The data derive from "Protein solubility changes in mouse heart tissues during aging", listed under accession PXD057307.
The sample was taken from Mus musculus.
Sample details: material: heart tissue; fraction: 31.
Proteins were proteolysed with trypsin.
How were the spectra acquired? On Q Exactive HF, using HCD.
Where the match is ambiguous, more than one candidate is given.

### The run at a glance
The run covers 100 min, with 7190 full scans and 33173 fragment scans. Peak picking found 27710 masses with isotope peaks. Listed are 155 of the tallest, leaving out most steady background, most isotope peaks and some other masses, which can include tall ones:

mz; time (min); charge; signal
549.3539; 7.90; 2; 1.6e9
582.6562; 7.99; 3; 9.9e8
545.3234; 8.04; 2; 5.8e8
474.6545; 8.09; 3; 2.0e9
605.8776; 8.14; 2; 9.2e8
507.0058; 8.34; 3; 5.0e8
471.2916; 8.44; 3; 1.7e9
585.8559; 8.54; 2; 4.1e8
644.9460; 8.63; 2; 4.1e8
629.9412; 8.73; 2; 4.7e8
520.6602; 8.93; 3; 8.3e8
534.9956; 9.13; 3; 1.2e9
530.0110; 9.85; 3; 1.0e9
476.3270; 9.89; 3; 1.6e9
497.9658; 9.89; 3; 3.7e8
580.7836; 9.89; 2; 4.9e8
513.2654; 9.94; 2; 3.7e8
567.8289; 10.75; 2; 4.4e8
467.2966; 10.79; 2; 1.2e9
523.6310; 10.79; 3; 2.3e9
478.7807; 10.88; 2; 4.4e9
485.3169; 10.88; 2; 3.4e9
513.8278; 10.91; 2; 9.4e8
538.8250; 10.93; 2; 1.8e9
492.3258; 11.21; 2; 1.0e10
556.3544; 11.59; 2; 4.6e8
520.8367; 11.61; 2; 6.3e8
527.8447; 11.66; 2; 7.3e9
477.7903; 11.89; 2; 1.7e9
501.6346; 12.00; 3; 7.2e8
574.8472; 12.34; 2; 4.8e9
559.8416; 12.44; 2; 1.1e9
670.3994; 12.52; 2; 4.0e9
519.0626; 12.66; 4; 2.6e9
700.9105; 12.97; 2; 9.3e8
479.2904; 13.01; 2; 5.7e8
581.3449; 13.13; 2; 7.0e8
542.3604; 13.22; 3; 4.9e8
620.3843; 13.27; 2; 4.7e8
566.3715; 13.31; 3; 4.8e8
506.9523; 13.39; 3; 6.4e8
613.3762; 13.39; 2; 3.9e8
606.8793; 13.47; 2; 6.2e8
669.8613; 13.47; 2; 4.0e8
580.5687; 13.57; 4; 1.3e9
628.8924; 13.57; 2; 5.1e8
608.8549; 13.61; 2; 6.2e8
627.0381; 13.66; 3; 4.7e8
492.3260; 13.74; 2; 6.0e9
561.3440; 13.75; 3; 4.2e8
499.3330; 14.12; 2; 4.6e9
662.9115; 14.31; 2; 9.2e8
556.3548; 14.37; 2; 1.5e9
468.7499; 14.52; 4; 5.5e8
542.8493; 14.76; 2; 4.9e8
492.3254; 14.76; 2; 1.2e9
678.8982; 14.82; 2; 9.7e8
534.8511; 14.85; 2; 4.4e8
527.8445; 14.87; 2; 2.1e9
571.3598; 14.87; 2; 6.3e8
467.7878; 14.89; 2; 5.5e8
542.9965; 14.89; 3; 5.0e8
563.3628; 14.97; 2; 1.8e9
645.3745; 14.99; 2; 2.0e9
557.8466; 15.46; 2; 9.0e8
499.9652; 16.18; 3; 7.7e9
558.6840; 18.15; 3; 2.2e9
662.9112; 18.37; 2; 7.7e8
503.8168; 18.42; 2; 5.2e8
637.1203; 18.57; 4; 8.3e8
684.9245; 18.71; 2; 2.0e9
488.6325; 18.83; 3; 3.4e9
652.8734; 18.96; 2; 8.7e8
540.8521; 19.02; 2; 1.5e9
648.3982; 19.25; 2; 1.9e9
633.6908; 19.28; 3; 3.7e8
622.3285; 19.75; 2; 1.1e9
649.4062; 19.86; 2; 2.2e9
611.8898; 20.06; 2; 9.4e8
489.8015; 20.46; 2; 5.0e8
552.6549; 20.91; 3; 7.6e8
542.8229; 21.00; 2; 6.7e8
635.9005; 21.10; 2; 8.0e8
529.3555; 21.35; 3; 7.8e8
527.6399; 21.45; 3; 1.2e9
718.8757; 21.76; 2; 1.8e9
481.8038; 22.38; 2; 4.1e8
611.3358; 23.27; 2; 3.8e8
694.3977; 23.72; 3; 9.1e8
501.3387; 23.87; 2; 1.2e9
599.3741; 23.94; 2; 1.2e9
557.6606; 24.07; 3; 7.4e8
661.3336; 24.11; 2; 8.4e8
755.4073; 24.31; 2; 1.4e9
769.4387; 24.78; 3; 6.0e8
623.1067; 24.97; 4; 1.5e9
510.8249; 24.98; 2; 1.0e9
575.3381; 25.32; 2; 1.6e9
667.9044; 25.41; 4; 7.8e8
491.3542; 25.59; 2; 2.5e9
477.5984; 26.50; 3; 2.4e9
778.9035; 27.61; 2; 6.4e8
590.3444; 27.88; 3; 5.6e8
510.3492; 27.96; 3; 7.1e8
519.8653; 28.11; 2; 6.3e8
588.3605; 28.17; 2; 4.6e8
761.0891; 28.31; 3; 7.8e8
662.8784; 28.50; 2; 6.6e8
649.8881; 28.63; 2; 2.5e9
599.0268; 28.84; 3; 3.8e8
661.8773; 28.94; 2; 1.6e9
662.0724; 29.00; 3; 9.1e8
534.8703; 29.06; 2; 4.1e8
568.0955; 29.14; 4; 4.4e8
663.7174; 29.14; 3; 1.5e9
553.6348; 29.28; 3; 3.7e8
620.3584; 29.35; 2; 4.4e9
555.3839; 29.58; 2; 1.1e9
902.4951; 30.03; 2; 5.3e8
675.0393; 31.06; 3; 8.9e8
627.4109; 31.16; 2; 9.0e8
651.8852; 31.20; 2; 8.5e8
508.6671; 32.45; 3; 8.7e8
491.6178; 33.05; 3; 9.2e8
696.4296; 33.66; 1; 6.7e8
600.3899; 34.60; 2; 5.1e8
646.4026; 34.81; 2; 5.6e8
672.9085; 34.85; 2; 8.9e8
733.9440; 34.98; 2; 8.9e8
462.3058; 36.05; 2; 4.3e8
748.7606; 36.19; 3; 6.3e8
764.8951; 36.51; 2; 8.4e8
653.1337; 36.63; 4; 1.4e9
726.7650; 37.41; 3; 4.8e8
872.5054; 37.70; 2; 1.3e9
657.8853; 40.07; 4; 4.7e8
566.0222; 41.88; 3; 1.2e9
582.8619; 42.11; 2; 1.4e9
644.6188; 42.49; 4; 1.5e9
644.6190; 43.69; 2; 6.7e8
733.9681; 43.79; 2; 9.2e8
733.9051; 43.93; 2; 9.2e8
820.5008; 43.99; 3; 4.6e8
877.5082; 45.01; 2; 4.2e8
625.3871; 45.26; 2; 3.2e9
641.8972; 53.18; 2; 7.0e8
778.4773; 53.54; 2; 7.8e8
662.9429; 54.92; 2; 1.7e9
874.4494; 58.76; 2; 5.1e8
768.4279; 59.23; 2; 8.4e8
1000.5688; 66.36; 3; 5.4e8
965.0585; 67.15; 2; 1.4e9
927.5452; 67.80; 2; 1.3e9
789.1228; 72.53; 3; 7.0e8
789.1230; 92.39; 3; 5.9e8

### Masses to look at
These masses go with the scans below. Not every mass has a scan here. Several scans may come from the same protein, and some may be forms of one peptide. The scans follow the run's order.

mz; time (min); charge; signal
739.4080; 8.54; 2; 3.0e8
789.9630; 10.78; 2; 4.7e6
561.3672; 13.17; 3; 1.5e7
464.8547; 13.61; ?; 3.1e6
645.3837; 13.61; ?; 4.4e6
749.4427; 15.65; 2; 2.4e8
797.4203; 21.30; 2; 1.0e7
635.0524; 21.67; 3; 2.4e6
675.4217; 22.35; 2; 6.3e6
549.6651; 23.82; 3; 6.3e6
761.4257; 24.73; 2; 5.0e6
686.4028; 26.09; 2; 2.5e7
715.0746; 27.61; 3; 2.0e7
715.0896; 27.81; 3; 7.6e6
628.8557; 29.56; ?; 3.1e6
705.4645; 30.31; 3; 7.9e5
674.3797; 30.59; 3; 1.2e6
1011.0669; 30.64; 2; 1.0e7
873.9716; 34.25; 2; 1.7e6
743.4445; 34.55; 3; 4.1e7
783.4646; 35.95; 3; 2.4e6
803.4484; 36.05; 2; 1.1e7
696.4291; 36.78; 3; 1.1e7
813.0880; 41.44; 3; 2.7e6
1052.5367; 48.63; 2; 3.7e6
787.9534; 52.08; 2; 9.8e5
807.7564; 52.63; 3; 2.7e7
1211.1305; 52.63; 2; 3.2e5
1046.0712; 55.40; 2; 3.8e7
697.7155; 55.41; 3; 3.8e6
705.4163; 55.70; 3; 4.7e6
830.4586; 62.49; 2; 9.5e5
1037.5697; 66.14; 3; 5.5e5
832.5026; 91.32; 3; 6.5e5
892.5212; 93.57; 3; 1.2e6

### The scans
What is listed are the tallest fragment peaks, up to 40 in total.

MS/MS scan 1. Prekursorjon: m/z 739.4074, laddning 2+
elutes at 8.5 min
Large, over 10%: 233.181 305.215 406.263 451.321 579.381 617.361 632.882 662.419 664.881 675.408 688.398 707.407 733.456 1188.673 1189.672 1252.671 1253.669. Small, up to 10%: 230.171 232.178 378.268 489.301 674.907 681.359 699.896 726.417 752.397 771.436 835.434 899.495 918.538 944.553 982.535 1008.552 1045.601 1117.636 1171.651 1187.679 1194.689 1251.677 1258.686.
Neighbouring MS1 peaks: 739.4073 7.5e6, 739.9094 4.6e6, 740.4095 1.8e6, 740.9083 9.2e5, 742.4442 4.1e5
Peptide: (tmtpro)-TM(ox)QAM(ox)QK(tmtpro) 0.90
Source protein: Alpha-actinin-2 (Actn2, Q9JI91)
Matched peaks:
707.41: prec-64^2
451.32: y(1)
662.42: y(3)-64
406.26: b(1)
688.40: b(4)-64
579.38: y(2)
733.46: y(4)-64
617.36: b(3)-64
305.22: tag ion
378.27: a(1)
752.40: b(4)
835.43: b(5)-64
681.36: b(3)
489.30: b(2)-64
1008.55: y(6)-64
726.42: y(3)

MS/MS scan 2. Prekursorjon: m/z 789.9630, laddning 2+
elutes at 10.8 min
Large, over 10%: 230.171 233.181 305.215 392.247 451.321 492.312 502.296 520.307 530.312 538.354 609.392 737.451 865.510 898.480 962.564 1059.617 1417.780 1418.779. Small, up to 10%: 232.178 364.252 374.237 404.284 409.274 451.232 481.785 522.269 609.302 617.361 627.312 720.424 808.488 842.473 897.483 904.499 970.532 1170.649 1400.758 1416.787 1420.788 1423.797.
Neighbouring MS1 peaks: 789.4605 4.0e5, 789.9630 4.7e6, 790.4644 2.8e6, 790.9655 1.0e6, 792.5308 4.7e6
Peptide: (tmtpro)-SQPPGAQASK(tmtpro) 0.99
Source protein: Synaptopodin-2 (Synpo2, Q91YE8)
Matched peaks:
1059.62: y(8)
520.31: b(2)
530.31: y(8)^2
392.25: b(1)
962.56: y(7)
538.35: y(2)
609.39: y(3)
492.31: a(2)
502.30: b(2)-18
451.32: y(1)
305.22: tag ion
865.51: y(6)
737.45: y(4)
522.27: internal PPGAQA
451.23: internal PPGAQ
842.47: b(6)
617.36: b(3)
481.79: y(7)^2
970.53: b(7)
808.49: y(5)
1170.65: y(9)-17
364.25: a(1)
720.42: y(4)-17

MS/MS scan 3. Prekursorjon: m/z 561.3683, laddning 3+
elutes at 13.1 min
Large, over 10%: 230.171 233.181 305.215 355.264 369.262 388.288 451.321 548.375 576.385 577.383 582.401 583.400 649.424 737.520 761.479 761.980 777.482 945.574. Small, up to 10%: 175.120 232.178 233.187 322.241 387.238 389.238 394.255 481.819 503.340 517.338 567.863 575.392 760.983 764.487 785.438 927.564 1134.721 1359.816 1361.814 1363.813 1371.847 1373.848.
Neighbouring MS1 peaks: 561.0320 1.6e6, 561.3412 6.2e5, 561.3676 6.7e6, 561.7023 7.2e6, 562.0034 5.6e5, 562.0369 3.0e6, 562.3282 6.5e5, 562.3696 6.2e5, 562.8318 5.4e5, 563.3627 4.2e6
Peptide: (tmtpro)-K(tmtpro)PAGATPK(tmtpro) 0.99
Source protein: Histone H1.5 (H1-5, P43276)
Matched peaks:
548.38: y(2)
945.57: y(7)
305.22: tag ion
737.52: b(1)
369.26: b(1)^2
451.32: y(1)
777.48: y(5)
649.42: y(3)
517.34: b(5)^2
567.86: b(6)^2
481.82: b(4)^2
927.56: y(7)-18
1134.72: b(6)

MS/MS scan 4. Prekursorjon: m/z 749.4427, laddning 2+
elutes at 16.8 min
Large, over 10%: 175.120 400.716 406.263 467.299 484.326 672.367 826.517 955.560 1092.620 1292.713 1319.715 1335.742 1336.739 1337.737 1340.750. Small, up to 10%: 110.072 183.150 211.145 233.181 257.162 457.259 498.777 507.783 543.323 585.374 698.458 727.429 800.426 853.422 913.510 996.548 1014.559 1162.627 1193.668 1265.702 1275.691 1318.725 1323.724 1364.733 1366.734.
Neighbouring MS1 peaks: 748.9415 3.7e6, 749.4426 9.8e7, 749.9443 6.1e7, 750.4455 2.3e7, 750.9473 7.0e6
Peptide: (tmtpro)-THEQLTPLVR 0.99
Source protein: Apolipoprotein A-II (Apoa2, P09813)
Matched peaks:
175.12: y(1)
826.52: y(7)
1092.62: y(9)
484.33: y(4)
955.56: y(8)
467.30: y(4)-17
672.37: b(3)
406.26: b(1)
498.78: b(6)-18^2
800.43: b(4)
543.32: b(2)
913.51: b(5)
585.37: y(5)
698.46: y(6)
996.55: b(6)-18
1014.56: b(6)
257.16: y(2)-17
457.26: b(5)^2
110.07: imm. H
507.78: b(6)^2

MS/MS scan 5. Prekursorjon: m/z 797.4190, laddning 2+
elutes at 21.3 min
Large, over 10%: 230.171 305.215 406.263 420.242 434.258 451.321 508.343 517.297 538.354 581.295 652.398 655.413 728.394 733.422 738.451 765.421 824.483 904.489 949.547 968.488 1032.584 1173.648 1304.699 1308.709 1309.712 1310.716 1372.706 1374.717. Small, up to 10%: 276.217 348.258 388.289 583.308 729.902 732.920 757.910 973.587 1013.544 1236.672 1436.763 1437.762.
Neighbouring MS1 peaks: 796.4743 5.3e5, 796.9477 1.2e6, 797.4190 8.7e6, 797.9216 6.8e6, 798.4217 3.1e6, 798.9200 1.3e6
Peptide: (tmtpro)-EM(ox)PNM(ox)FGK(tmtpro) 0.99
Source protein: EH domain-containing protein 4 (Ehd4, Q9EQP2)
Matched peaks:
434.26: b(1)
765.42: prec-64^2
949.55: y(6)-64
508.34: y(2)
451.32: y(1)
517.30: b(2)-64
305.22: tag ion
655.41: y(3)
581.30: b(2)
406.26: a(1)
728.39: b(4)-64
738.45: y(4)-64
1013.54: y(6)

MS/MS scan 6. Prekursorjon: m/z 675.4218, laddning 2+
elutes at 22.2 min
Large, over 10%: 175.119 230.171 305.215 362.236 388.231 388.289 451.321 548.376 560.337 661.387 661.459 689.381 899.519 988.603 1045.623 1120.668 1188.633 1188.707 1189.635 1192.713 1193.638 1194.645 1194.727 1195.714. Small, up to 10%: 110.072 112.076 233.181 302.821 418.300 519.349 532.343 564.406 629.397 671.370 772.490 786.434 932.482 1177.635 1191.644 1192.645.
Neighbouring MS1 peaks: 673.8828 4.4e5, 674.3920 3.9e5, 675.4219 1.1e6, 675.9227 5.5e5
Peptide: (tmtpro)-GPTEPLK(tmtpro) 0.98
Source protein: Pyridoxal phosphate homeostasis protein (Plpbp, Q9Z2Y8)
Matched peaks:
661.46: y(3)
689.38: b(4)
451.32: y(1)
362.24: b(1)
305.22: tag ion
661.39: a(4)
988.60: y(6)
560.34: b(3)
899.52: b(6)
564.41: y(2)
671.37: b(4)-18
532.34: a(3)
786.43: b(5)
772.49: y(4)-18

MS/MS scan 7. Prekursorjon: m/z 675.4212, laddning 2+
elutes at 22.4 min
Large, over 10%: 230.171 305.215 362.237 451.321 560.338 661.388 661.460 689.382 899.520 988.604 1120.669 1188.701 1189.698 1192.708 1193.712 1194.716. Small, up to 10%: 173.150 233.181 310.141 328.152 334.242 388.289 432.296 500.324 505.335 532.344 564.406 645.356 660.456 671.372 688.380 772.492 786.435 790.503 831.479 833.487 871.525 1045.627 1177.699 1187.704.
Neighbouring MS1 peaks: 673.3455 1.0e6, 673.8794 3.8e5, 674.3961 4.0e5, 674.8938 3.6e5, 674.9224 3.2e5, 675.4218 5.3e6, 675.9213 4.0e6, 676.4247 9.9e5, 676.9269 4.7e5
The same precursor as scan 6 and at about the same time. Recurring here: scan 6's b(3), b(4), b(5), b(6), y(1), y(2), y(3) and y(6).
Peptide: (tmtpro)-GPTEPLK(tmtpro) 0.99
Source protein: Pyridoxal phosphate homeostasis protein (Plpbp, Q9Z2Y8)
Matched peaks:
661.46: y(3)
689.38: b(4)
451.32: y(1)
362.24: b(1)
661.39: a(4)
305.22: tag ion
988.60: y(6)
560.34: b(3)
899.52: b(6)
790.50: y(4)
772.49: y(4)-18
786.44: b(5)
671.37: b(4)-18
871.53: a(6)
564.41: y(2)
532.34: a(3)
334.24: a(1)
310.14: internal PTE-18
328.15: internal PTE

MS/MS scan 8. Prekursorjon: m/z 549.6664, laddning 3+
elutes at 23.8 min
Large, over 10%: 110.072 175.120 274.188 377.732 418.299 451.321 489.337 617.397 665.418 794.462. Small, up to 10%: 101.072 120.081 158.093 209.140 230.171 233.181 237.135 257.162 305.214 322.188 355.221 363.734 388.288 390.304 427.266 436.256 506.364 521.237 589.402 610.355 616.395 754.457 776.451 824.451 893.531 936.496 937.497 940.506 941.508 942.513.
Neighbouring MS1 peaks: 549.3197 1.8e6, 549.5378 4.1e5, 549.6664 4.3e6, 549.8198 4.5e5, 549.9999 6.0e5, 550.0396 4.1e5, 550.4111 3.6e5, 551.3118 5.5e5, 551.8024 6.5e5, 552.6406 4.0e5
Peptide: (tmtpro)-IAQHVEDVK(tmtpro) 0.99
Source protein: Syntaxin-2 (Stx2, Q00262)
Matched peaks:
110.07: imm. H
617.40: b(3)
489.34: b(2)
451.32: y(1)
418.30: b(1)
377.73: b(4)^2
794.46: y(4)
665.42: y(3)
589.40: a(3)
305.21: tag ion
754.46: b(4)
893.53: y(5)
776.45: y(4)-18
209.14: internal HV-28
390.30: a(1)
427.27: b(5)^2
237.14: internal HV
101.07: imm. Q

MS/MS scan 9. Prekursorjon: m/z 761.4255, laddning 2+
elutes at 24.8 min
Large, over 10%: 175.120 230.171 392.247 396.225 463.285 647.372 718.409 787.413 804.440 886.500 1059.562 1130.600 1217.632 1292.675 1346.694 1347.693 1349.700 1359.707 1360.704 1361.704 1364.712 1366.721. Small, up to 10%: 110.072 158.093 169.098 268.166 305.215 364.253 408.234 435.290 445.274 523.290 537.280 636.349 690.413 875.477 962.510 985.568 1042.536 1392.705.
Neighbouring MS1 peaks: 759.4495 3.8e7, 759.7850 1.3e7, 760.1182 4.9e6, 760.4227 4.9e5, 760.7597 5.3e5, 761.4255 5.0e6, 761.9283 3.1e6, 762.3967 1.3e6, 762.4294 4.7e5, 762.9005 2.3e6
Peptide: (tmtpro)-SAPSAPAVQSFR 0.99
Source protein: Ubiquitin-like modifier-activating enzyme 7 (Uba7, Q9DBK7)
Matched peaks:
1059.56: y(10)
392.25: b(1)
718.41: b(5)
804.44: y(7)
1130.60: y(11)
463.29: b(2)
175.12: y(1)
787.41: y(7)-17
396.23: internal PAVQ
886.50: b(7)
647.37: b(4)
435.29: a(2)
305.22: tag ion
169.10: internal AP
875.48: y(8)
364.25: a(1)
158.09: y(1)-17
1042.54: y(10)-17
690.41: a(5)
268.17: internal PAV
985.57: b(8)
445.27: b(2)-18
537.28: y(4)
523.29: internal PSAPAV
962.51: y(9)
636.35: y(5)

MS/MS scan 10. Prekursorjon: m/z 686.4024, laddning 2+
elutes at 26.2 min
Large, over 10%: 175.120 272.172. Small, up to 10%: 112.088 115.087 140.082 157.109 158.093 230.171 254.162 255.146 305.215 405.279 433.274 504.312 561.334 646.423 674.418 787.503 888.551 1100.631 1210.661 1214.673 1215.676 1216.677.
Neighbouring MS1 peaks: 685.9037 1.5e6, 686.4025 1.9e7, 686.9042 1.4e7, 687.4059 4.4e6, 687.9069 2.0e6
Peptide: (tmtpro)-QAGLLTPDPR 0.99
Source protein: Small ribosomal subunit protein uS9m (Mrps9, Q9D7N3)
Matched peaks:
272.17: y(2)
175.12: y(1)
674.42: b(4)
433.27: b(1)
255.15: y(2)-17
787.50: b(5)
561.33: b(3)
1100.63: b(8)
504.31: b(2)
888.55: b(6)
646.42: a(4)
254.16: y(2)-18
405.28: a(1)
158.09: y(1)-17
112.09: imm. R-17
305.22: tag ion
157.11: y(1)-18

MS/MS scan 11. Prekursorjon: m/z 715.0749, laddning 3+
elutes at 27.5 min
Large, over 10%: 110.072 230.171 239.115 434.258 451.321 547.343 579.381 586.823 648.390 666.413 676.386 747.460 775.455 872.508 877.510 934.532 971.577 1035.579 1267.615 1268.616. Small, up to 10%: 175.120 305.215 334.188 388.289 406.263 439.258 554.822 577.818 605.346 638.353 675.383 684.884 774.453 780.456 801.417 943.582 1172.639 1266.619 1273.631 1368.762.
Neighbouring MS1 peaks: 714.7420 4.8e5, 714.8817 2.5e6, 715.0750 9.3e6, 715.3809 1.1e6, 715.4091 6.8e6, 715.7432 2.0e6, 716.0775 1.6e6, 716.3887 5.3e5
Peptide: (tmtpro)-ELEVPVHTGPNSQK(tmtpro) 0.99
Source protein: A-kinase anchor protein 12 (Akap12, Q9WTQ5)
Matched peaks:
775.46: b(4)
110.07: imm. H
676.39: b(3)
971.58: b(6)
934.53: y(6)
451.32: y(1)
434.26: b(1)
877.51: y(5)
1035.58: y(7)
666.41: y(3)
872.51: b(5)
547.34: b(2)
586.82: y(8)^2
579.38: y(2)
747.46: a(4)
239.12: internal HT
648.39: a(3)
305.22: tag ion
943.58: a(6)
577.82: y(8)-18^2
554.82: b(7)^2
780.46: y(4)
1368.76: y(10)
605.35: b(8)^2
1172.64: y(8)
684.88: y(10)^2
334.19: internal PVH
439.26: y(5)^2
406.26: a(1)

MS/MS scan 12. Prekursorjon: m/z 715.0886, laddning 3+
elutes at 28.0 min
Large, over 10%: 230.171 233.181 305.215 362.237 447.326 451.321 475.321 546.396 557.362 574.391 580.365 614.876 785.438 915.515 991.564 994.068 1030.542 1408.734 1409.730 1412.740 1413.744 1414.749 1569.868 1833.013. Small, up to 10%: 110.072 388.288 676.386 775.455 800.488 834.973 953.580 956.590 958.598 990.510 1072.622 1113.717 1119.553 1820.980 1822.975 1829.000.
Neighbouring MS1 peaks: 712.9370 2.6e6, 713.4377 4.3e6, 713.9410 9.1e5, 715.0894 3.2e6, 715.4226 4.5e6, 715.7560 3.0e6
Peptide: (tmtpro)-GLVPEDDTK(tmtpro)EK(tmtpro) 0.99
Source protein: Splicing factor 3A subunit 1 (Sf3a1, Q8K4Z5)
Matched peaks:
574.39: b(3)
475.32: b(2)
785.44: y(8)^2
451.32: y(1)
362.24: b(1)
546.40: a(3)
557.36: y(4)^2
305.22: tag ion
1569.87: y(8)
447.33: a(2)
580.37: y(2)
1030.54: b(7)
614.88: y(5)^2
915.52: b(6)
834.97: y(9)^2
800.49: b(5)
1113.72: y(4)
990.51: internal PEDDTK(tmtpro)

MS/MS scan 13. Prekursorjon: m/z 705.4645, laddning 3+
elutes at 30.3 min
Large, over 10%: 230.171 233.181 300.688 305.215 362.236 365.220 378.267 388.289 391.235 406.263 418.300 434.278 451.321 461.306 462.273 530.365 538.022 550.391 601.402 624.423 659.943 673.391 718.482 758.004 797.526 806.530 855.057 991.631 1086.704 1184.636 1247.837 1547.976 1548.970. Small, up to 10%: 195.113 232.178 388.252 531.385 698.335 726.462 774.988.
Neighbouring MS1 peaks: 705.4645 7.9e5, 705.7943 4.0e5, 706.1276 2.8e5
Peptide: (tmtpro)-TPPPVAPK(tmtpro)PAVK(tmtpro) 0.90
Source protein: Synaptopodin-2 (Synpo2, Q91YE8)
Matched peaks:
718.48: y(4)
406.26: b(1)
624.42: y(6)^2
462.27: internal PPPVA
806.53: y(10)^2
451.32: y(1)
305.22: tag ion
855.06: y(11)^2
391.24: internal PPPV
659.94: y(7)^2
365.22: internal PPVA
758.00: y(9)^2
1247.84: y(6)
378.27: a(1)
530.37: internal PK(tmtpro)
797.53: internal PVAPK(tmtpro)
550.39: y(2)
538.02: y(10)^3
601.40: internal APK(tmtpro)
195.11: internal PP

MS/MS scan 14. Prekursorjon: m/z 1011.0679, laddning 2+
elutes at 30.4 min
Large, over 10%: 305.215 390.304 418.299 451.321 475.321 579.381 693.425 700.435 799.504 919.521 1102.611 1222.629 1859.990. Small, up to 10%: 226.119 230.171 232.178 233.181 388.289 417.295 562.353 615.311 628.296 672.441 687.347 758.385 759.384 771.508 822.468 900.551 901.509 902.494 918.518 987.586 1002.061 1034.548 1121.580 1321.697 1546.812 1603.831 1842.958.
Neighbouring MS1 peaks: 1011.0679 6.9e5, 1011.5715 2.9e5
Peptide: (tmtpro)-LGPQVTSDPENQK(tmtpro) 0.99
Source protein: Sorbin and SH3 domain containing 1 (Sorbs1, A0A668KLG2)
Matched peaks:
919.52: y(5)
418.30: b(1)
1102.61: b(8)
451.32: y(1)
475.32: b(2)
700.44: b(4)
799.50: b(5)
305.22: tag ion
390.30: a(1)
693.43: y(3)
1222.63: y(8)
579.38: y(2)
900.55: b(6)
902.49: y(5)-17
1603.83: y(12)
771.51: a(5)
1034.55: y(6)
1121.58: y(7)
672.44: a(4)
822.47: y(4)
987.59: b(7)
1546.81: y(11)
1321.70: y(9)
1002.06: prec-18^2
901.51: y(5)-18
562.35: y(2)-17
628.30: internal PQVTSD
226.12: internal PQ

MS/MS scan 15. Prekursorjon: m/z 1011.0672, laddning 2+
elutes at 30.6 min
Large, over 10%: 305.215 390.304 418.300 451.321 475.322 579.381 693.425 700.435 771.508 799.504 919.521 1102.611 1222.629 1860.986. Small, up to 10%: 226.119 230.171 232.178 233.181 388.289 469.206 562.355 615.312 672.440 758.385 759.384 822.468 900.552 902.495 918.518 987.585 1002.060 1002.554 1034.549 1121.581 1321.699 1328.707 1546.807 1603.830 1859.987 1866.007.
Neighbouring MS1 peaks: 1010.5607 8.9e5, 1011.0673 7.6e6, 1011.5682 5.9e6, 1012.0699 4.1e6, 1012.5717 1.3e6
Same precursor as scan 14 and at about the same time. Recurring here: scan 14's y(4), y(5), y(6), y(7), y(8), y(9), y(11) and y(12).
Peptide: (tmtpro)-LGPQVTSDPENQK(tmtpro) 0.99
Source protein: Sorbin and SH3 domain containing 1 (Sorbs1, A0A668KLG2)
Matched peaks:
919.52: y(5)
418.30: b(1)
1102.61: b(8)
700.44: b(4)
475.32: b(2)
451.32: y(1)
390.30: a(1)
799.50: b(5)
305.22: tag ion
693.43: y(3)
1222.63: y(8)
579.38: y(2)
771.51: a(5)
900.55: b(6)
1121.58: y(7)
1603.83: y(12)
902.50: y(5)-17
1034.55: y(6)
672.44: a(4)
1321.70: y(9)
1002.55: prec-17^2
226.12: internal PQ
1546.81: y(11)
987.59: b(7)
562.36: y(2)-17
1328.71: b(10)
822.47: y(4)
469.21: internal PENQ
1002.06: prec-18^2

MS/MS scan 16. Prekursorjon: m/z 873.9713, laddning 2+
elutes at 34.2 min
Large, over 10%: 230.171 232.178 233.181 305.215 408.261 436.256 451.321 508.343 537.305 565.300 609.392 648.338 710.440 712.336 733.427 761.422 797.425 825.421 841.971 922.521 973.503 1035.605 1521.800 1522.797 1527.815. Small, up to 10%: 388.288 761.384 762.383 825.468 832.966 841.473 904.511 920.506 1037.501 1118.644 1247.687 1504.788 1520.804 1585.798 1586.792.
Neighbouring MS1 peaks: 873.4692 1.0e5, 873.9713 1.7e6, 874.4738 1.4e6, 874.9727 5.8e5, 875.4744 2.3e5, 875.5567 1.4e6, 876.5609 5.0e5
Peptide: (tmtpro)-MEM(ox)LPDTTGK(tmtpro) 0.99
Source protein: Synaptopodin-2 (Synpo2, Q91YE8)
Matched peaks:
922.52: y(6)
841.97: prec-64^2
648.34: b(3)-64
710.44: y(4)
761.42: b(4)-64
565.30: b(2)
712.34: b(3)
508.34: y(2)
436.26: b(1)
973.50: b(6)-64
825.42: b(4)
451.32: y(1)
305.22: tag ion
609.39: y(3)
1035.61: y(7)
797.43: a(4)
408.26: a(1)
537.31: a(2)
1118.64: y(8)-64
1247.69: y(9)-64
1037.50: b(6)
825.47: y(5)
904.51: y(6)-18

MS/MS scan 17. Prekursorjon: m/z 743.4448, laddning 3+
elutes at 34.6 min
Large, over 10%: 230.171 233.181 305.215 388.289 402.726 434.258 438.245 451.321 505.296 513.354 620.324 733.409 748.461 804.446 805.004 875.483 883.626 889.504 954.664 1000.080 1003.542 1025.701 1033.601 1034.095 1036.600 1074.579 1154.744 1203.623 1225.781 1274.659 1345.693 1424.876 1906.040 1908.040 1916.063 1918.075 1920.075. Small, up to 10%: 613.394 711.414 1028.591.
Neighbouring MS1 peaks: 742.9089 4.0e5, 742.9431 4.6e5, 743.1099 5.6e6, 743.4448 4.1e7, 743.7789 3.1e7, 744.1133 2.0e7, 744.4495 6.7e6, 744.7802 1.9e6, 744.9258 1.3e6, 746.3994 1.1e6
Peptide: (tmtpro)-EADLAAQAEAAK(tmtpro)K(tmtpro) 0.99
Source protein: Large ribosomal subunit protein uL11m (Mrpl11, Q9CQF0)
Matched peaks:
620.32: b(3)
804.45: b(5)
733.41: b(4)
451.32: y(1)
875.48: b(6)
434.26: b(1)
1003.54: b(7)
305.22: tag ion
1225.78: y(6)
1203.62: b(9)
1025.70: y(4)
954.66: y(3)
513.35: y(4)^2
1154.74: y(5)
883.63: y(2)
505.30: b(2)
1074.58: b(8)
1274.66: b(10)
889.50: b(12)^2
805.00: y(10)^2
1424.88: y(8)
1345.69: b(11)
748.46: y(9)^2
613.39: y(6)^2

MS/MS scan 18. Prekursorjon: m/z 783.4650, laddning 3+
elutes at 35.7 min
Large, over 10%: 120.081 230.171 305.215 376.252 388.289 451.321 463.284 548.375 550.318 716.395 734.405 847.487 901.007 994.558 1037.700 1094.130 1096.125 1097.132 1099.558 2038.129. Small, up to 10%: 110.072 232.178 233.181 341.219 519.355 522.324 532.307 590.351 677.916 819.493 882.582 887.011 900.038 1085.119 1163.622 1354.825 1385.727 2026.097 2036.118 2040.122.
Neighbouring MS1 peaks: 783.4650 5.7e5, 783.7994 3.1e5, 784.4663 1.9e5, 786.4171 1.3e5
Peptide: (tmtpro)-ASSPSLFSTEGK(tmtpro)PK(tmtpro) 0.99
Source protein: SH3 domain-containing kinase-binding protein 1 (Sh3kbp1, Q8R550)
Matched peaks:
548.38: y(2)
550.32: b(3)
305.22: tag ion
734.41: b(5)
376.25: b(1)
847.49: b(6)
451.32: y(1)
463.28: b(2)
901.01: b(12)^2
994.56: b(7)
120.08: imm. F
1037.70: y(4)
716.40: b(5)-18
532.31: b(3)-18
519.36: y(4)^2
900.04: y(11)^2
677.92: y(7)^2
819.49: a(6)
522.32: a(3)
1354.83: y(7)

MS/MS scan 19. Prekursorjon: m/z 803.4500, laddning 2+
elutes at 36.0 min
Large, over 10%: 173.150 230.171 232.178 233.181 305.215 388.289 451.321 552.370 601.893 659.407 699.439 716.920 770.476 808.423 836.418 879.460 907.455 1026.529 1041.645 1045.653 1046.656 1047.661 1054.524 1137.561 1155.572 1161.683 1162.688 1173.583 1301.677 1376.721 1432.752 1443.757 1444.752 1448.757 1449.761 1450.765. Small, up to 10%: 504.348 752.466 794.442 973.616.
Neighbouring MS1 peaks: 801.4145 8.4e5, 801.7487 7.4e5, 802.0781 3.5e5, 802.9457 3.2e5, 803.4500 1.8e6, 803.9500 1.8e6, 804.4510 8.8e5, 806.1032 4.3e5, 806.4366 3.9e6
Peptide: (ac)-MDDK(tmtpro)AFTK(tmtpro) 0.99
Source protein: Serine/threonine-protein phosphatase 2A catalytic subunit beta isoform (Ppp2cb, P62715)
Matched peaks:
907.46: b(5)
836.42: b(4)
699.44: y(3)
552.37: y(2)
451.32: y(1)
305.22: tag ion
770.48: y(4)
1054.52: b(6)
601.89: y(5)^2
659.41: y(6)^2
808.42: a(4)
1026.53: a(6)
1155.57: b(7)
879.46: a(5)
716.92: y(7)^2
1137.56: b(7)-18
794.44: prec-18^2
752.47: y(4)-18
504.35: internal K(tmtpro)A

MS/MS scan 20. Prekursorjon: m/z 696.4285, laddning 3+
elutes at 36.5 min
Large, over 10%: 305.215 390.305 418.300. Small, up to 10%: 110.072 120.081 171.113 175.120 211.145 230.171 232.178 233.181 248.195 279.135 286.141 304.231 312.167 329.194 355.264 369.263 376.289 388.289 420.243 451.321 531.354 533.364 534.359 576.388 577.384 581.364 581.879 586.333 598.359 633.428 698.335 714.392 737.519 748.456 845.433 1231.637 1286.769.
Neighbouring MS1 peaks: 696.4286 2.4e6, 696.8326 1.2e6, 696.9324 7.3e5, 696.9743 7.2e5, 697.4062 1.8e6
Peptide: (tmtpro)-K(tmtpro)PLNTLDVM(ox)K(tmtpro) 0.90
Source protein: Synaptopodin-2 (Synpo2, Q91YE8)
Matched peaks:
305.22: tag ion
451.32: y(1)
534.36: y(2)-64
737.52: b(1)
633.43: y(3)-64
748.46: y(4)-64
369.26: b(1)^2
1286.77: y(9)-64
581.88: b(5)^2
531.35: b(4)^2
598.36: y(2)

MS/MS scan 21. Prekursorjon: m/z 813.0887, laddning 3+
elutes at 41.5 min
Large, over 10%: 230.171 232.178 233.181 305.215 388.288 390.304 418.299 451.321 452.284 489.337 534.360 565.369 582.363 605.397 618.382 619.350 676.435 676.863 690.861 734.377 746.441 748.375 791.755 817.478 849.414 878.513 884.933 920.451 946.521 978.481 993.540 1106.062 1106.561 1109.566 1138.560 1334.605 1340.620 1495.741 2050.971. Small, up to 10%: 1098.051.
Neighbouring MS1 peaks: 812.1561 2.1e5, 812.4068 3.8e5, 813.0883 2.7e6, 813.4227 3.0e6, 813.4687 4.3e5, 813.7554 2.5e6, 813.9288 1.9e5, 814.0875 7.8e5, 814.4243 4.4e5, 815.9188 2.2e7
Peptide: (tmtpro)-LAEQAERYDDMASAMK(tmtpro) 0.50; or (tmtpro)-LAEQAERYDDMAAAM(ox)K(tmtpro) 0.40
Matched peaks (best match):
748.38: b(10)^2
451.32: y(1)
690.86: b(9)^2
418.30: b(1)
305.22: tag ion
618.38: b(3)
746.44: b(4)
489.34: b(2)
946.52: b(6)
1495.74: b(10)
390.30: a(1)
817.48: b(5)
849.41: b(12)^2
582.36: y(2)

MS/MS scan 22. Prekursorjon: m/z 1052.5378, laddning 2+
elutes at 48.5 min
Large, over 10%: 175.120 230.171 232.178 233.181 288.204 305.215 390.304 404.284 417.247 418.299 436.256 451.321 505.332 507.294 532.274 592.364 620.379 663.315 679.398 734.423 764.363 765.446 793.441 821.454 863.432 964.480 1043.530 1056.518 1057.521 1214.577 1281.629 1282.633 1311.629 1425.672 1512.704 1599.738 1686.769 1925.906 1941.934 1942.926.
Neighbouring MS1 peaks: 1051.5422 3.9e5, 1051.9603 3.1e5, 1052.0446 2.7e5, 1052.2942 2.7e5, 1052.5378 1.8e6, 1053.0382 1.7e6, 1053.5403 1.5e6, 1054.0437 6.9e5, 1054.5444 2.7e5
Peptide: (tmtpro)-ISSSNPYSTVTMDELR 0.99
Source protein: Alpha-actinin-2 (Actn2, Q9JI91)
Matched peaks:
417.25: y(3)
1311.63: y(11)
793.44: b(5)
418.30: b(1)
288.20: y(2)
1686.77: y(15)
305.22: tag ion
175.12: y(1)
390.30: a(1)
505.33: b(2)
764.36: y(6)
679.40: b(4)
964.48: y(8)
1425.67: y(12)
1043.53: prec-18^2
863.43: y(7)
1599.74: y(14)
1512.70: y(13)
592.36: b(3)
765.45: a(5)
1214.58: y(10)
532.27: y(4)
663.32: y(5)

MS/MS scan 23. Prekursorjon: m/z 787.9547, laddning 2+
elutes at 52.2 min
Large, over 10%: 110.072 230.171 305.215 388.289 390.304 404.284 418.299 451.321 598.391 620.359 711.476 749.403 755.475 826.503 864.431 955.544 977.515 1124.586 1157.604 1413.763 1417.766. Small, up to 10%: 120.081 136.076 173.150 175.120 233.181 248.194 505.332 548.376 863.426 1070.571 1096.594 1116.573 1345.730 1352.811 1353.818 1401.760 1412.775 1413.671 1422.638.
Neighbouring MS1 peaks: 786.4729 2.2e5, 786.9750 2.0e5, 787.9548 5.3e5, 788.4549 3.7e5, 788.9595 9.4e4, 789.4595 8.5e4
Peptide: (tmtpro)-LSDEDLFK(tmtpro) 0.99
Source protein: Dedicator of cytokinesis protein 8 (Dock8, Q8C147) (or a close relative)
Matched peaks:
864.43: b(5)
451.32: y(1)
418.30: b(1)
305.22: tag ion
711.48: y(3)
977.52: b(6)
598.39: y(2)
620.36: b(3)
1124.59: b(7)
390.30: a(1)
749.40: b(4)
1157.60: y(7)
826.50: y(4)
955.54: y(5)
505.33: b(2)
1096.59: a(7)
1070.57: y(6)
120.08: imm. F

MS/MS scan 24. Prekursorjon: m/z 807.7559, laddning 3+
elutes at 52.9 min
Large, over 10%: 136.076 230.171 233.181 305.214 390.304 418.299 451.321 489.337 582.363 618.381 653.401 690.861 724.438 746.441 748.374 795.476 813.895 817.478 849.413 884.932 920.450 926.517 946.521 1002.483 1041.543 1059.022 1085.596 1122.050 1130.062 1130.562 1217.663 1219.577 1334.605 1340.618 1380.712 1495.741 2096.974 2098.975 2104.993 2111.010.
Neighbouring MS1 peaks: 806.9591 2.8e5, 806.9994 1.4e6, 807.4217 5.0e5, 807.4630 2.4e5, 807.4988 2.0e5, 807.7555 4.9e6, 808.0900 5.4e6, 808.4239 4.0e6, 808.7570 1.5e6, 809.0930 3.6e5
Peptide: (tmtpro)-LAEQAERYDDMAAAMK(tmtpro) 0.99
Source protein: 14-3-3 protein gamma (Ywhag, P61982) (or a close relative)
Matched peaks:
748.37: b(10)^2
418.30: b(1)
451.32: y(1)
926.52: y(6)
582.36: y(2)
920.45: b(14)^2
690.86: b(9)^2
884.93: b(13)^2
653.40: y(3)
849.41: b(12)^2
724.44: y(4)
1495.74: b(10)
305.21: tag ion
618.38: b(3)
1041.54: y(7)
795.48: y(5)
489.34: b(2)
746.44: b(4)
390.30: a(1)
817.48: b(5)
946.52: b(6)
1380.71: b(9)
1085.60: b(7)-17
813.90: b(11)^2
136.08: imm. Y
1002.48: y(15)^2

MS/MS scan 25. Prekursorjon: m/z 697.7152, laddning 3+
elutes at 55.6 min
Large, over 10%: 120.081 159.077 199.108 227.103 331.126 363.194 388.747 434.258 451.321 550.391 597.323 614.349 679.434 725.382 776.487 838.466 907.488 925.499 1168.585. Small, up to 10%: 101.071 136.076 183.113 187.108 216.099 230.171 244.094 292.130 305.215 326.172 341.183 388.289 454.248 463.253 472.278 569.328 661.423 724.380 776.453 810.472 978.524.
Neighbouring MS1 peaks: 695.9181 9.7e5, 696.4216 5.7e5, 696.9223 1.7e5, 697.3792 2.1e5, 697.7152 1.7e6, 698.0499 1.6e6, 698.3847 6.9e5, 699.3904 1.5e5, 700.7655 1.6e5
Peptide: (tmtpro)-EYQISAGDFPEVK(tmtpro) 0.99
Source protein: EH domain-containing protein 4 (Ehd4, Q9EQP2)
Matched peaks:
725.38: b(3)
776.49: y(4)
451.32: y(1)
550.39: y(2)
120.08: imm. F
227.10: internal PE
434.26: b(1)
838.47: b(4)
597.32: b(2)
1168.59: b(8)
679.43: y(3)
388.75: y(4)^2
199.11: internal PE-28
331.13: internal SAGD
925.50: b(5)
159.08: internal SA
907.49: b(5)-18
136.08: imm. Y
305.22: tag ion
661.42: y(3)-18
244.09: internal AGD
810.47: a(4)
326.17: internal PEV
292.13: internal YQ
569.33: a(2)
101.07: imm. Q
216.10: internal SAG
978.52: b(6)-18

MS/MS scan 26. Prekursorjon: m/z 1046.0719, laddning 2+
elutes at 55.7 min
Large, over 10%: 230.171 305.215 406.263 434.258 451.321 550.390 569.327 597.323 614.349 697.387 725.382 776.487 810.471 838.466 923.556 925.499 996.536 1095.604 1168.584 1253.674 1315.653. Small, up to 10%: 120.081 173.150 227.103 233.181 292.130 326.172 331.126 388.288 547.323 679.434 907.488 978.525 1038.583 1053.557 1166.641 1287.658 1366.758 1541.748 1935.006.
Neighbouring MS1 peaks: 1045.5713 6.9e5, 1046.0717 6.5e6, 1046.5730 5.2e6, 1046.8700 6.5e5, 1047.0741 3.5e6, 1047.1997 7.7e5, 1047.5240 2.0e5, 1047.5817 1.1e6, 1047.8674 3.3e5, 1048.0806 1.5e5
The same neutral mass as scan 25, at another charge and at about the same time. Recurring here: scan 25's b(3), b(4), b(5), b(8), y(1), y(2), y(3) and y(4).
Peptide: (tmtpro)-EYQISAGDFPEVK(tmtpro) 0.99
Source protein: EH domain-containing protein 4 (Ehd4, Q9EQP2)
Matched peaks:
725.38: b(3)
776.49: y(4)
451.32: y(1)
434.26: b(1)
838.47: b(4)
1168.58: b(8)
923.56: y(5)
597.32: b(2)
550.39: y(2)
925.50: b(5)
697.39: a(3)
305.22: tag ion
1253.67: y(9)
1095.60: y(7)
406.26: a(1)
810.47: a(4)
1315.65: b(9)
996.54: b(6)
569.33: a(2)
907.49: b(5)-18
978.53: b(6)-18
227.10: internal PE
1166.64: y(8)
292.13: internal YQ
1287.66: a(9)
679.43: y(3)
1053.56: b(7)
326.17: internal PEV
1038.58: y(6)
120.08: imm. F
1366.76: y(10)
1541.75: b(11)
331.13: internal SAGD

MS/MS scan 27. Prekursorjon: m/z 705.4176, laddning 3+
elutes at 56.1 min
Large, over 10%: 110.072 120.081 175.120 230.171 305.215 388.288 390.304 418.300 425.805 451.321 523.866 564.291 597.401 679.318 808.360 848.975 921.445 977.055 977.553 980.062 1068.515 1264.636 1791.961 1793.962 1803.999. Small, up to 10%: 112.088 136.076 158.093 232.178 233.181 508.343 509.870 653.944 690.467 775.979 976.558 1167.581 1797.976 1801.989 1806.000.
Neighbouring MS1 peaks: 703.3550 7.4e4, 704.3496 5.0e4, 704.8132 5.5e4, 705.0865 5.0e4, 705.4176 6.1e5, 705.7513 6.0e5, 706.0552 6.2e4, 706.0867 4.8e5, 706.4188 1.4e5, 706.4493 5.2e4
Peptide: (tmtpro)-IK(tmtpro)PVFIEDANFGR 0.99
Source protein: Voltage-dependent calcium channel subunit alpha-2/delta-1 (Cacna2d1, O08532)
Matched peaks:
564.29: y(5)
1264.64: y(11)
418.30: b(1)
305.22: tag ion
425.81: b(2)^2
1068.52: y(9)
679.32: y(6)
597.40: b(5)^2
921.45: y(8)
120.08: imm. F
390.30: a(1)
175.12: y(1)
523.87: b(4)^2
848.98: y(12)^2
808.36: y(7)
775.98: b(8)^2
158.09: y(1)-17
653.94: b(6)^2
1167.58: y(10)
112.09: imm. R-17

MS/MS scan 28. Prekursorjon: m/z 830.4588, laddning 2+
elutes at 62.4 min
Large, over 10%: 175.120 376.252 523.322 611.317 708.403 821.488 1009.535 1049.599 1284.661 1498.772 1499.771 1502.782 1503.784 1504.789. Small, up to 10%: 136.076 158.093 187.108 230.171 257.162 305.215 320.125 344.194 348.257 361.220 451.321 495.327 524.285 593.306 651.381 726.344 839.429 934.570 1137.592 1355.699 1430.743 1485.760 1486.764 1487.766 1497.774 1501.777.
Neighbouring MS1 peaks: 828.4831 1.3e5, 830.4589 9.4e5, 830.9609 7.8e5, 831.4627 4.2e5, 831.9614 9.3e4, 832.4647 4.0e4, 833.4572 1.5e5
Peptide: (tmtpro)-AFQGLLDSYSVR 0.99
Source protein: Nicotinate phosphoribosyltransferase (Naprt, Q8CC86)
Matched peaks:
611.32: y(5)
376.25: b(1)
175.12: y(1)
1284.66: y(11)
708.40: b(4)
1009.54: y(9)
1049.60: b(7)
821.49: b(5)
523.32: b(2)
651.38: b(3)
348.26: a(1)
305.22: tag ion
726.34: y(6)
524.29: y(4)
1137.59: y(10)
839.43: y(7)
934.57: b(6)
344.19: y(3)-17
136.08: imm. Y
158.09: y(1)-17
593.31: y(5)-18
187.11: internal SV
257.16: y(2)-17
361.22: y(3)
495.33: a(2)

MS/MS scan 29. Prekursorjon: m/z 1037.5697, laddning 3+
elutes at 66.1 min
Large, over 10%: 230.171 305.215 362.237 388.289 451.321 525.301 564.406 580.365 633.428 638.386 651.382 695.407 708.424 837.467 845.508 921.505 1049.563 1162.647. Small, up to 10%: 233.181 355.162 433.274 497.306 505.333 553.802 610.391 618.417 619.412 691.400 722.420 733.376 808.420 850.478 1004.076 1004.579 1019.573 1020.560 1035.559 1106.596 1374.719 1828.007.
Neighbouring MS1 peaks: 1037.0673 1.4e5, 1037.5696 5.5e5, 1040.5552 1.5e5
Peptide: (tmtpro)-QFAAQANAIGPWIQNK(tmtpro)M(ox)EEIAR 0.90
Source protein: Alpha-actinin-2 (Actn2, Q9JI91)
Matched peaks:
305.22: tag ion
651.38: b(3)
722.42: b(4)
433.27: b(1)
850.48: b(5)
1106.60: b(8)
1035.56: b(7)
1828.01: y(13)-64

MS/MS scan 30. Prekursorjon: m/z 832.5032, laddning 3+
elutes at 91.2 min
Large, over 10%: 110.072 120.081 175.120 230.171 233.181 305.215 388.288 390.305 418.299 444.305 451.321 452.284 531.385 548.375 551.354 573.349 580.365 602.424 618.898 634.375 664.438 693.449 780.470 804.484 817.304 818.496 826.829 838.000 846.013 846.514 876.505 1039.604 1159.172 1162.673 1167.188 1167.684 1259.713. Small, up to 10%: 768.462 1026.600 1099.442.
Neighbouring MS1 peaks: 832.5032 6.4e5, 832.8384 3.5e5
Peptide: (tmtpro)-ILASDK(tmtpro)PYILAEELRR 0.99
Source protein: Alpha-actinin-2 (Actn2, Q9JI91)
Matched peaks:
846.51: y(11)^2
175.12: y(1)
804.48: b(5)
418.30: b(1)
305.22: tag ion
826.83: prec-17^3
531.39: b(2)
390.31: a(1)
838.00: y(11)-17^2
1039.60: y(15)^2
1259.71: y(10)
618.90: b(6)^2
602.42: b(3)
444.31: y(3)
573.35: y(4)
1162.67: y(9)
1026.60: b(13)^2

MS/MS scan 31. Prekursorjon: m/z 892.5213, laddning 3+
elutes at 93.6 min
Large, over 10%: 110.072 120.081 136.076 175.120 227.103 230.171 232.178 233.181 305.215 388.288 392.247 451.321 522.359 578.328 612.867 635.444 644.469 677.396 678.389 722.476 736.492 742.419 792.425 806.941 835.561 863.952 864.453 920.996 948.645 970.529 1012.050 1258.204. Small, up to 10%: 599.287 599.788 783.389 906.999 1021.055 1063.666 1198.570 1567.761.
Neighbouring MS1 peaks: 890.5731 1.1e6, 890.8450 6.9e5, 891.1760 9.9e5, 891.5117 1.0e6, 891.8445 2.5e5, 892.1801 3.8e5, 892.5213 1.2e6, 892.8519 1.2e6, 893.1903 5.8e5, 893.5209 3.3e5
Peptide: (tmtpro)-SWVDK(tmtpro)MQEDLVTLAK(tmtpro) 0.99
Source protein: Voltage-dependent calcium channel subunit alpha-2/delta-1 (Cacna2d1, O08532)
Matched peaks:
451.32: y(1)
864.45: b(9)^2
522.36: y(2)
736.49: y(4)
305.22: tag ion
792.43: b(4)
921.00: b(10)^2
635.44: y(3)
970.53: b(11)^2
392.25: b(1)
835.56: y(5)
1012.05: b(12)-18^2
578.33: b(2)
948.65: y(6)
678.39: b(6)^2
742.42: b(7)^2
612.87: b(5)^2
677.40: b(3)
806.94: b(8)^2
1063.67: y(7)
1021.06: b(12)^2

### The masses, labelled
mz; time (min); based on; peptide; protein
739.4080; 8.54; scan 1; (tmtpro)-TM(ox)QAM(ox)QK(tmtpro); Actn2
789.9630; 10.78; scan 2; (tmtpro)-SQPPGAQASK(tmtpro); Synpo2
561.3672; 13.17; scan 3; (tmtpro)-K(tmtpro)PAGATPK(tmtpro); H1-5
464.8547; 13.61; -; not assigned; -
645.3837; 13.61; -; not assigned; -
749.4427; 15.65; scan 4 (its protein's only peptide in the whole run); (tmtpro)-THEQLTPLVR; Apoa2 (rests on one peptide)
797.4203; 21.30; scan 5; (tmtpro)-EM(ox)PNM(ox)FGK(tmtpro); Ehd4
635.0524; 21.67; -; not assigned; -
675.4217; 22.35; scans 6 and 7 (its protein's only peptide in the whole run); (tmtpro)-GPTEPLK(tmtpro); Plpbp (rests on one peptide)
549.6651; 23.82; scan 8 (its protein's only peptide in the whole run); (tmtpro)-IAQHVEDVK(tmtpro); Stx2 (rests on one peptide)
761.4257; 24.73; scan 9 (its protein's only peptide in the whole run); (tmtpro)-SAPSAPAVQSFR; Uba7 (rests on one peptide)
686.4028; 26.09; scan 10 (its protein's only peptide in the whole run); (tmtpro)-QAGLLTPDPR; Mrps9 (rests on one peptide)
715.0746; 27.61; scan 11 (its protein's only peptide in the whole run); (tmtpro)-ELEVPVHTGPNSQK(tmtpro); Akap12 (rests on one peptide)
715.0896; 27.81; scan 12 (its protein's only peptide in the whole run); (tmtpro)-GLVPEDDTK(tmtpro)EK(tmtpro); Sf3a1 (rests on one peptide)
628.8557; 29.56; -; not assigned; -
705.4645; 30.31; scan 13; (tmtpro)-TPPPVAPK(tmtpro)PAVK(tmtpro); Synpo2
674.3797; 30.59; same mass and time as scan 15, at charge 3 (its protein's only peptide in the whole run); (tmtpro)-LGPQVTSDPENQK(tmtpro); Sorbs1 (rests on one peptide)
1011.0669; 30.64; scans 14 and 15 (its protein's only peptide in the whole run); (tmtpro)-LGPQVTSDPENQK(tmtpro); Sorbs1 (rests on one peptide)
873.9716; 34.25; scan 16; (tmtpro)-MEM(ox)LPDTTGK(tmtpro); Synpo2
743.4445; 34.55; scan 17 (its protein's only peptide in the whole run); (tmtpro)-EADLAAQAEAAK(tmtpro)K(tmtpro); Mrpl11 (rests on one peptide)
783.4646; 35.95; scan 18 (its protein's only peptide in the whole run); (tmtpro)-ASSPSLFSTEGK(tmtpro)PK(tmtpro); Sh3kbp1 (rests on one peptide)
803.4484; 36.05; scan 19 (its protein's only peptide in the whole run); (ac)-MDDK(tmtpro)AFTK(tmtpro); Ppp2cb (rests on one peptide)
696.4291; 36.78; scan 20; (tmtpro)-K(tmtpro)PLNTLDVM(ox)K(tmtpro); Synpo2
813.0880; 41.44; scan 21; (tmtpro)-LAEQAERYDDMASAMK(tmtpro) (only a guess); -
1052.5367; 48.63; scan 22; (tmtpro)-ISSSNPYSTVTMDELR; Actn2
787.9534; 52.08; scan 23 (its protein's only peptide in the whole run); (tmtpro)-LSDEDLFK(tmtpro); Dock8 (or a close relative) (rests on one peptide)
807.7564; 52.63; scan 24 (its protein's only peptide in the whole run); (tmtpro)-LAEQAERYDDMAAAMK(tmtpro); Ywhag (or a close relative) (rests on one peptide)
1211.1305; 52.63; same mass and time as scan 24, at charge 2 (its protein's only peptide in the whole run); (tmtpro)-LAEQAERYDDMAAAMK(tmtpro); Ywhag (or a close relative) (rests on one peptide)
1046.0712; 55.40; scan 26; (tmtpro)-EYQISAGDFPEVK(tmtpro); Ehd4
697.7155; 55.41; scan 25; (tmtpro)-EYQISAGDFPEVK(tmtpro); Ehd4
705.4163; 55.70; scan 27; (tmtpro)-IK(tmtpro)PVFIEDANFGR; Cacna2d1
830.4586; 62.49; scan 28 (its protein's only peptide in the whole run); (tmtpro)-AFQGLLDSYSVR; Naprt (rests on one peptide)
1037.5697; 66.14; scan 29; (tmtpro)-QFAAQANAIGPWIQNK(tmtpro)M(ox)EEIAR; Actn2
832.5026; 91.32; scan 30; (tmtpro)-ILASDK(tmtpro)PYILAEELRR; Actn2
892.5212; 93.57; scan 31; (tmtpro)-SWVDK(tmtpro)MQEDLVTLAK(tmtpro); Cacna2d1

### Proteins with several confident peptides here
- Scans 1, 22, 29 and 30: 4 peptides of Alpha-actinin-2 (Actn2, Q9JI91). These scans cover residues 312-318, 593-608, 641-662 and 837-852 of its 894 residues.
- Scans 2, 13, 16 and 20: 4 peptides of Synaptopodin-2 (Synpo2, Q91YE8). These scans cover residues 474-483, 744-755, 933-942 and 950-959 of its 1087 residues.
- Scans 5, 25 and 26: 2 peptides of EH domain-containing protein 4 (Ehd4, Q9EQP2). These scans cover residues 320-327 and 348-360 of its 541 residues.
- Scans 27 and 31: 2 peptides of Voltage-dependent calcium channel subunit alpha-2/delta-1 (Cacna2d1, O08532). These scans cover residues 35-49 and 145-157 of its 1103 residues.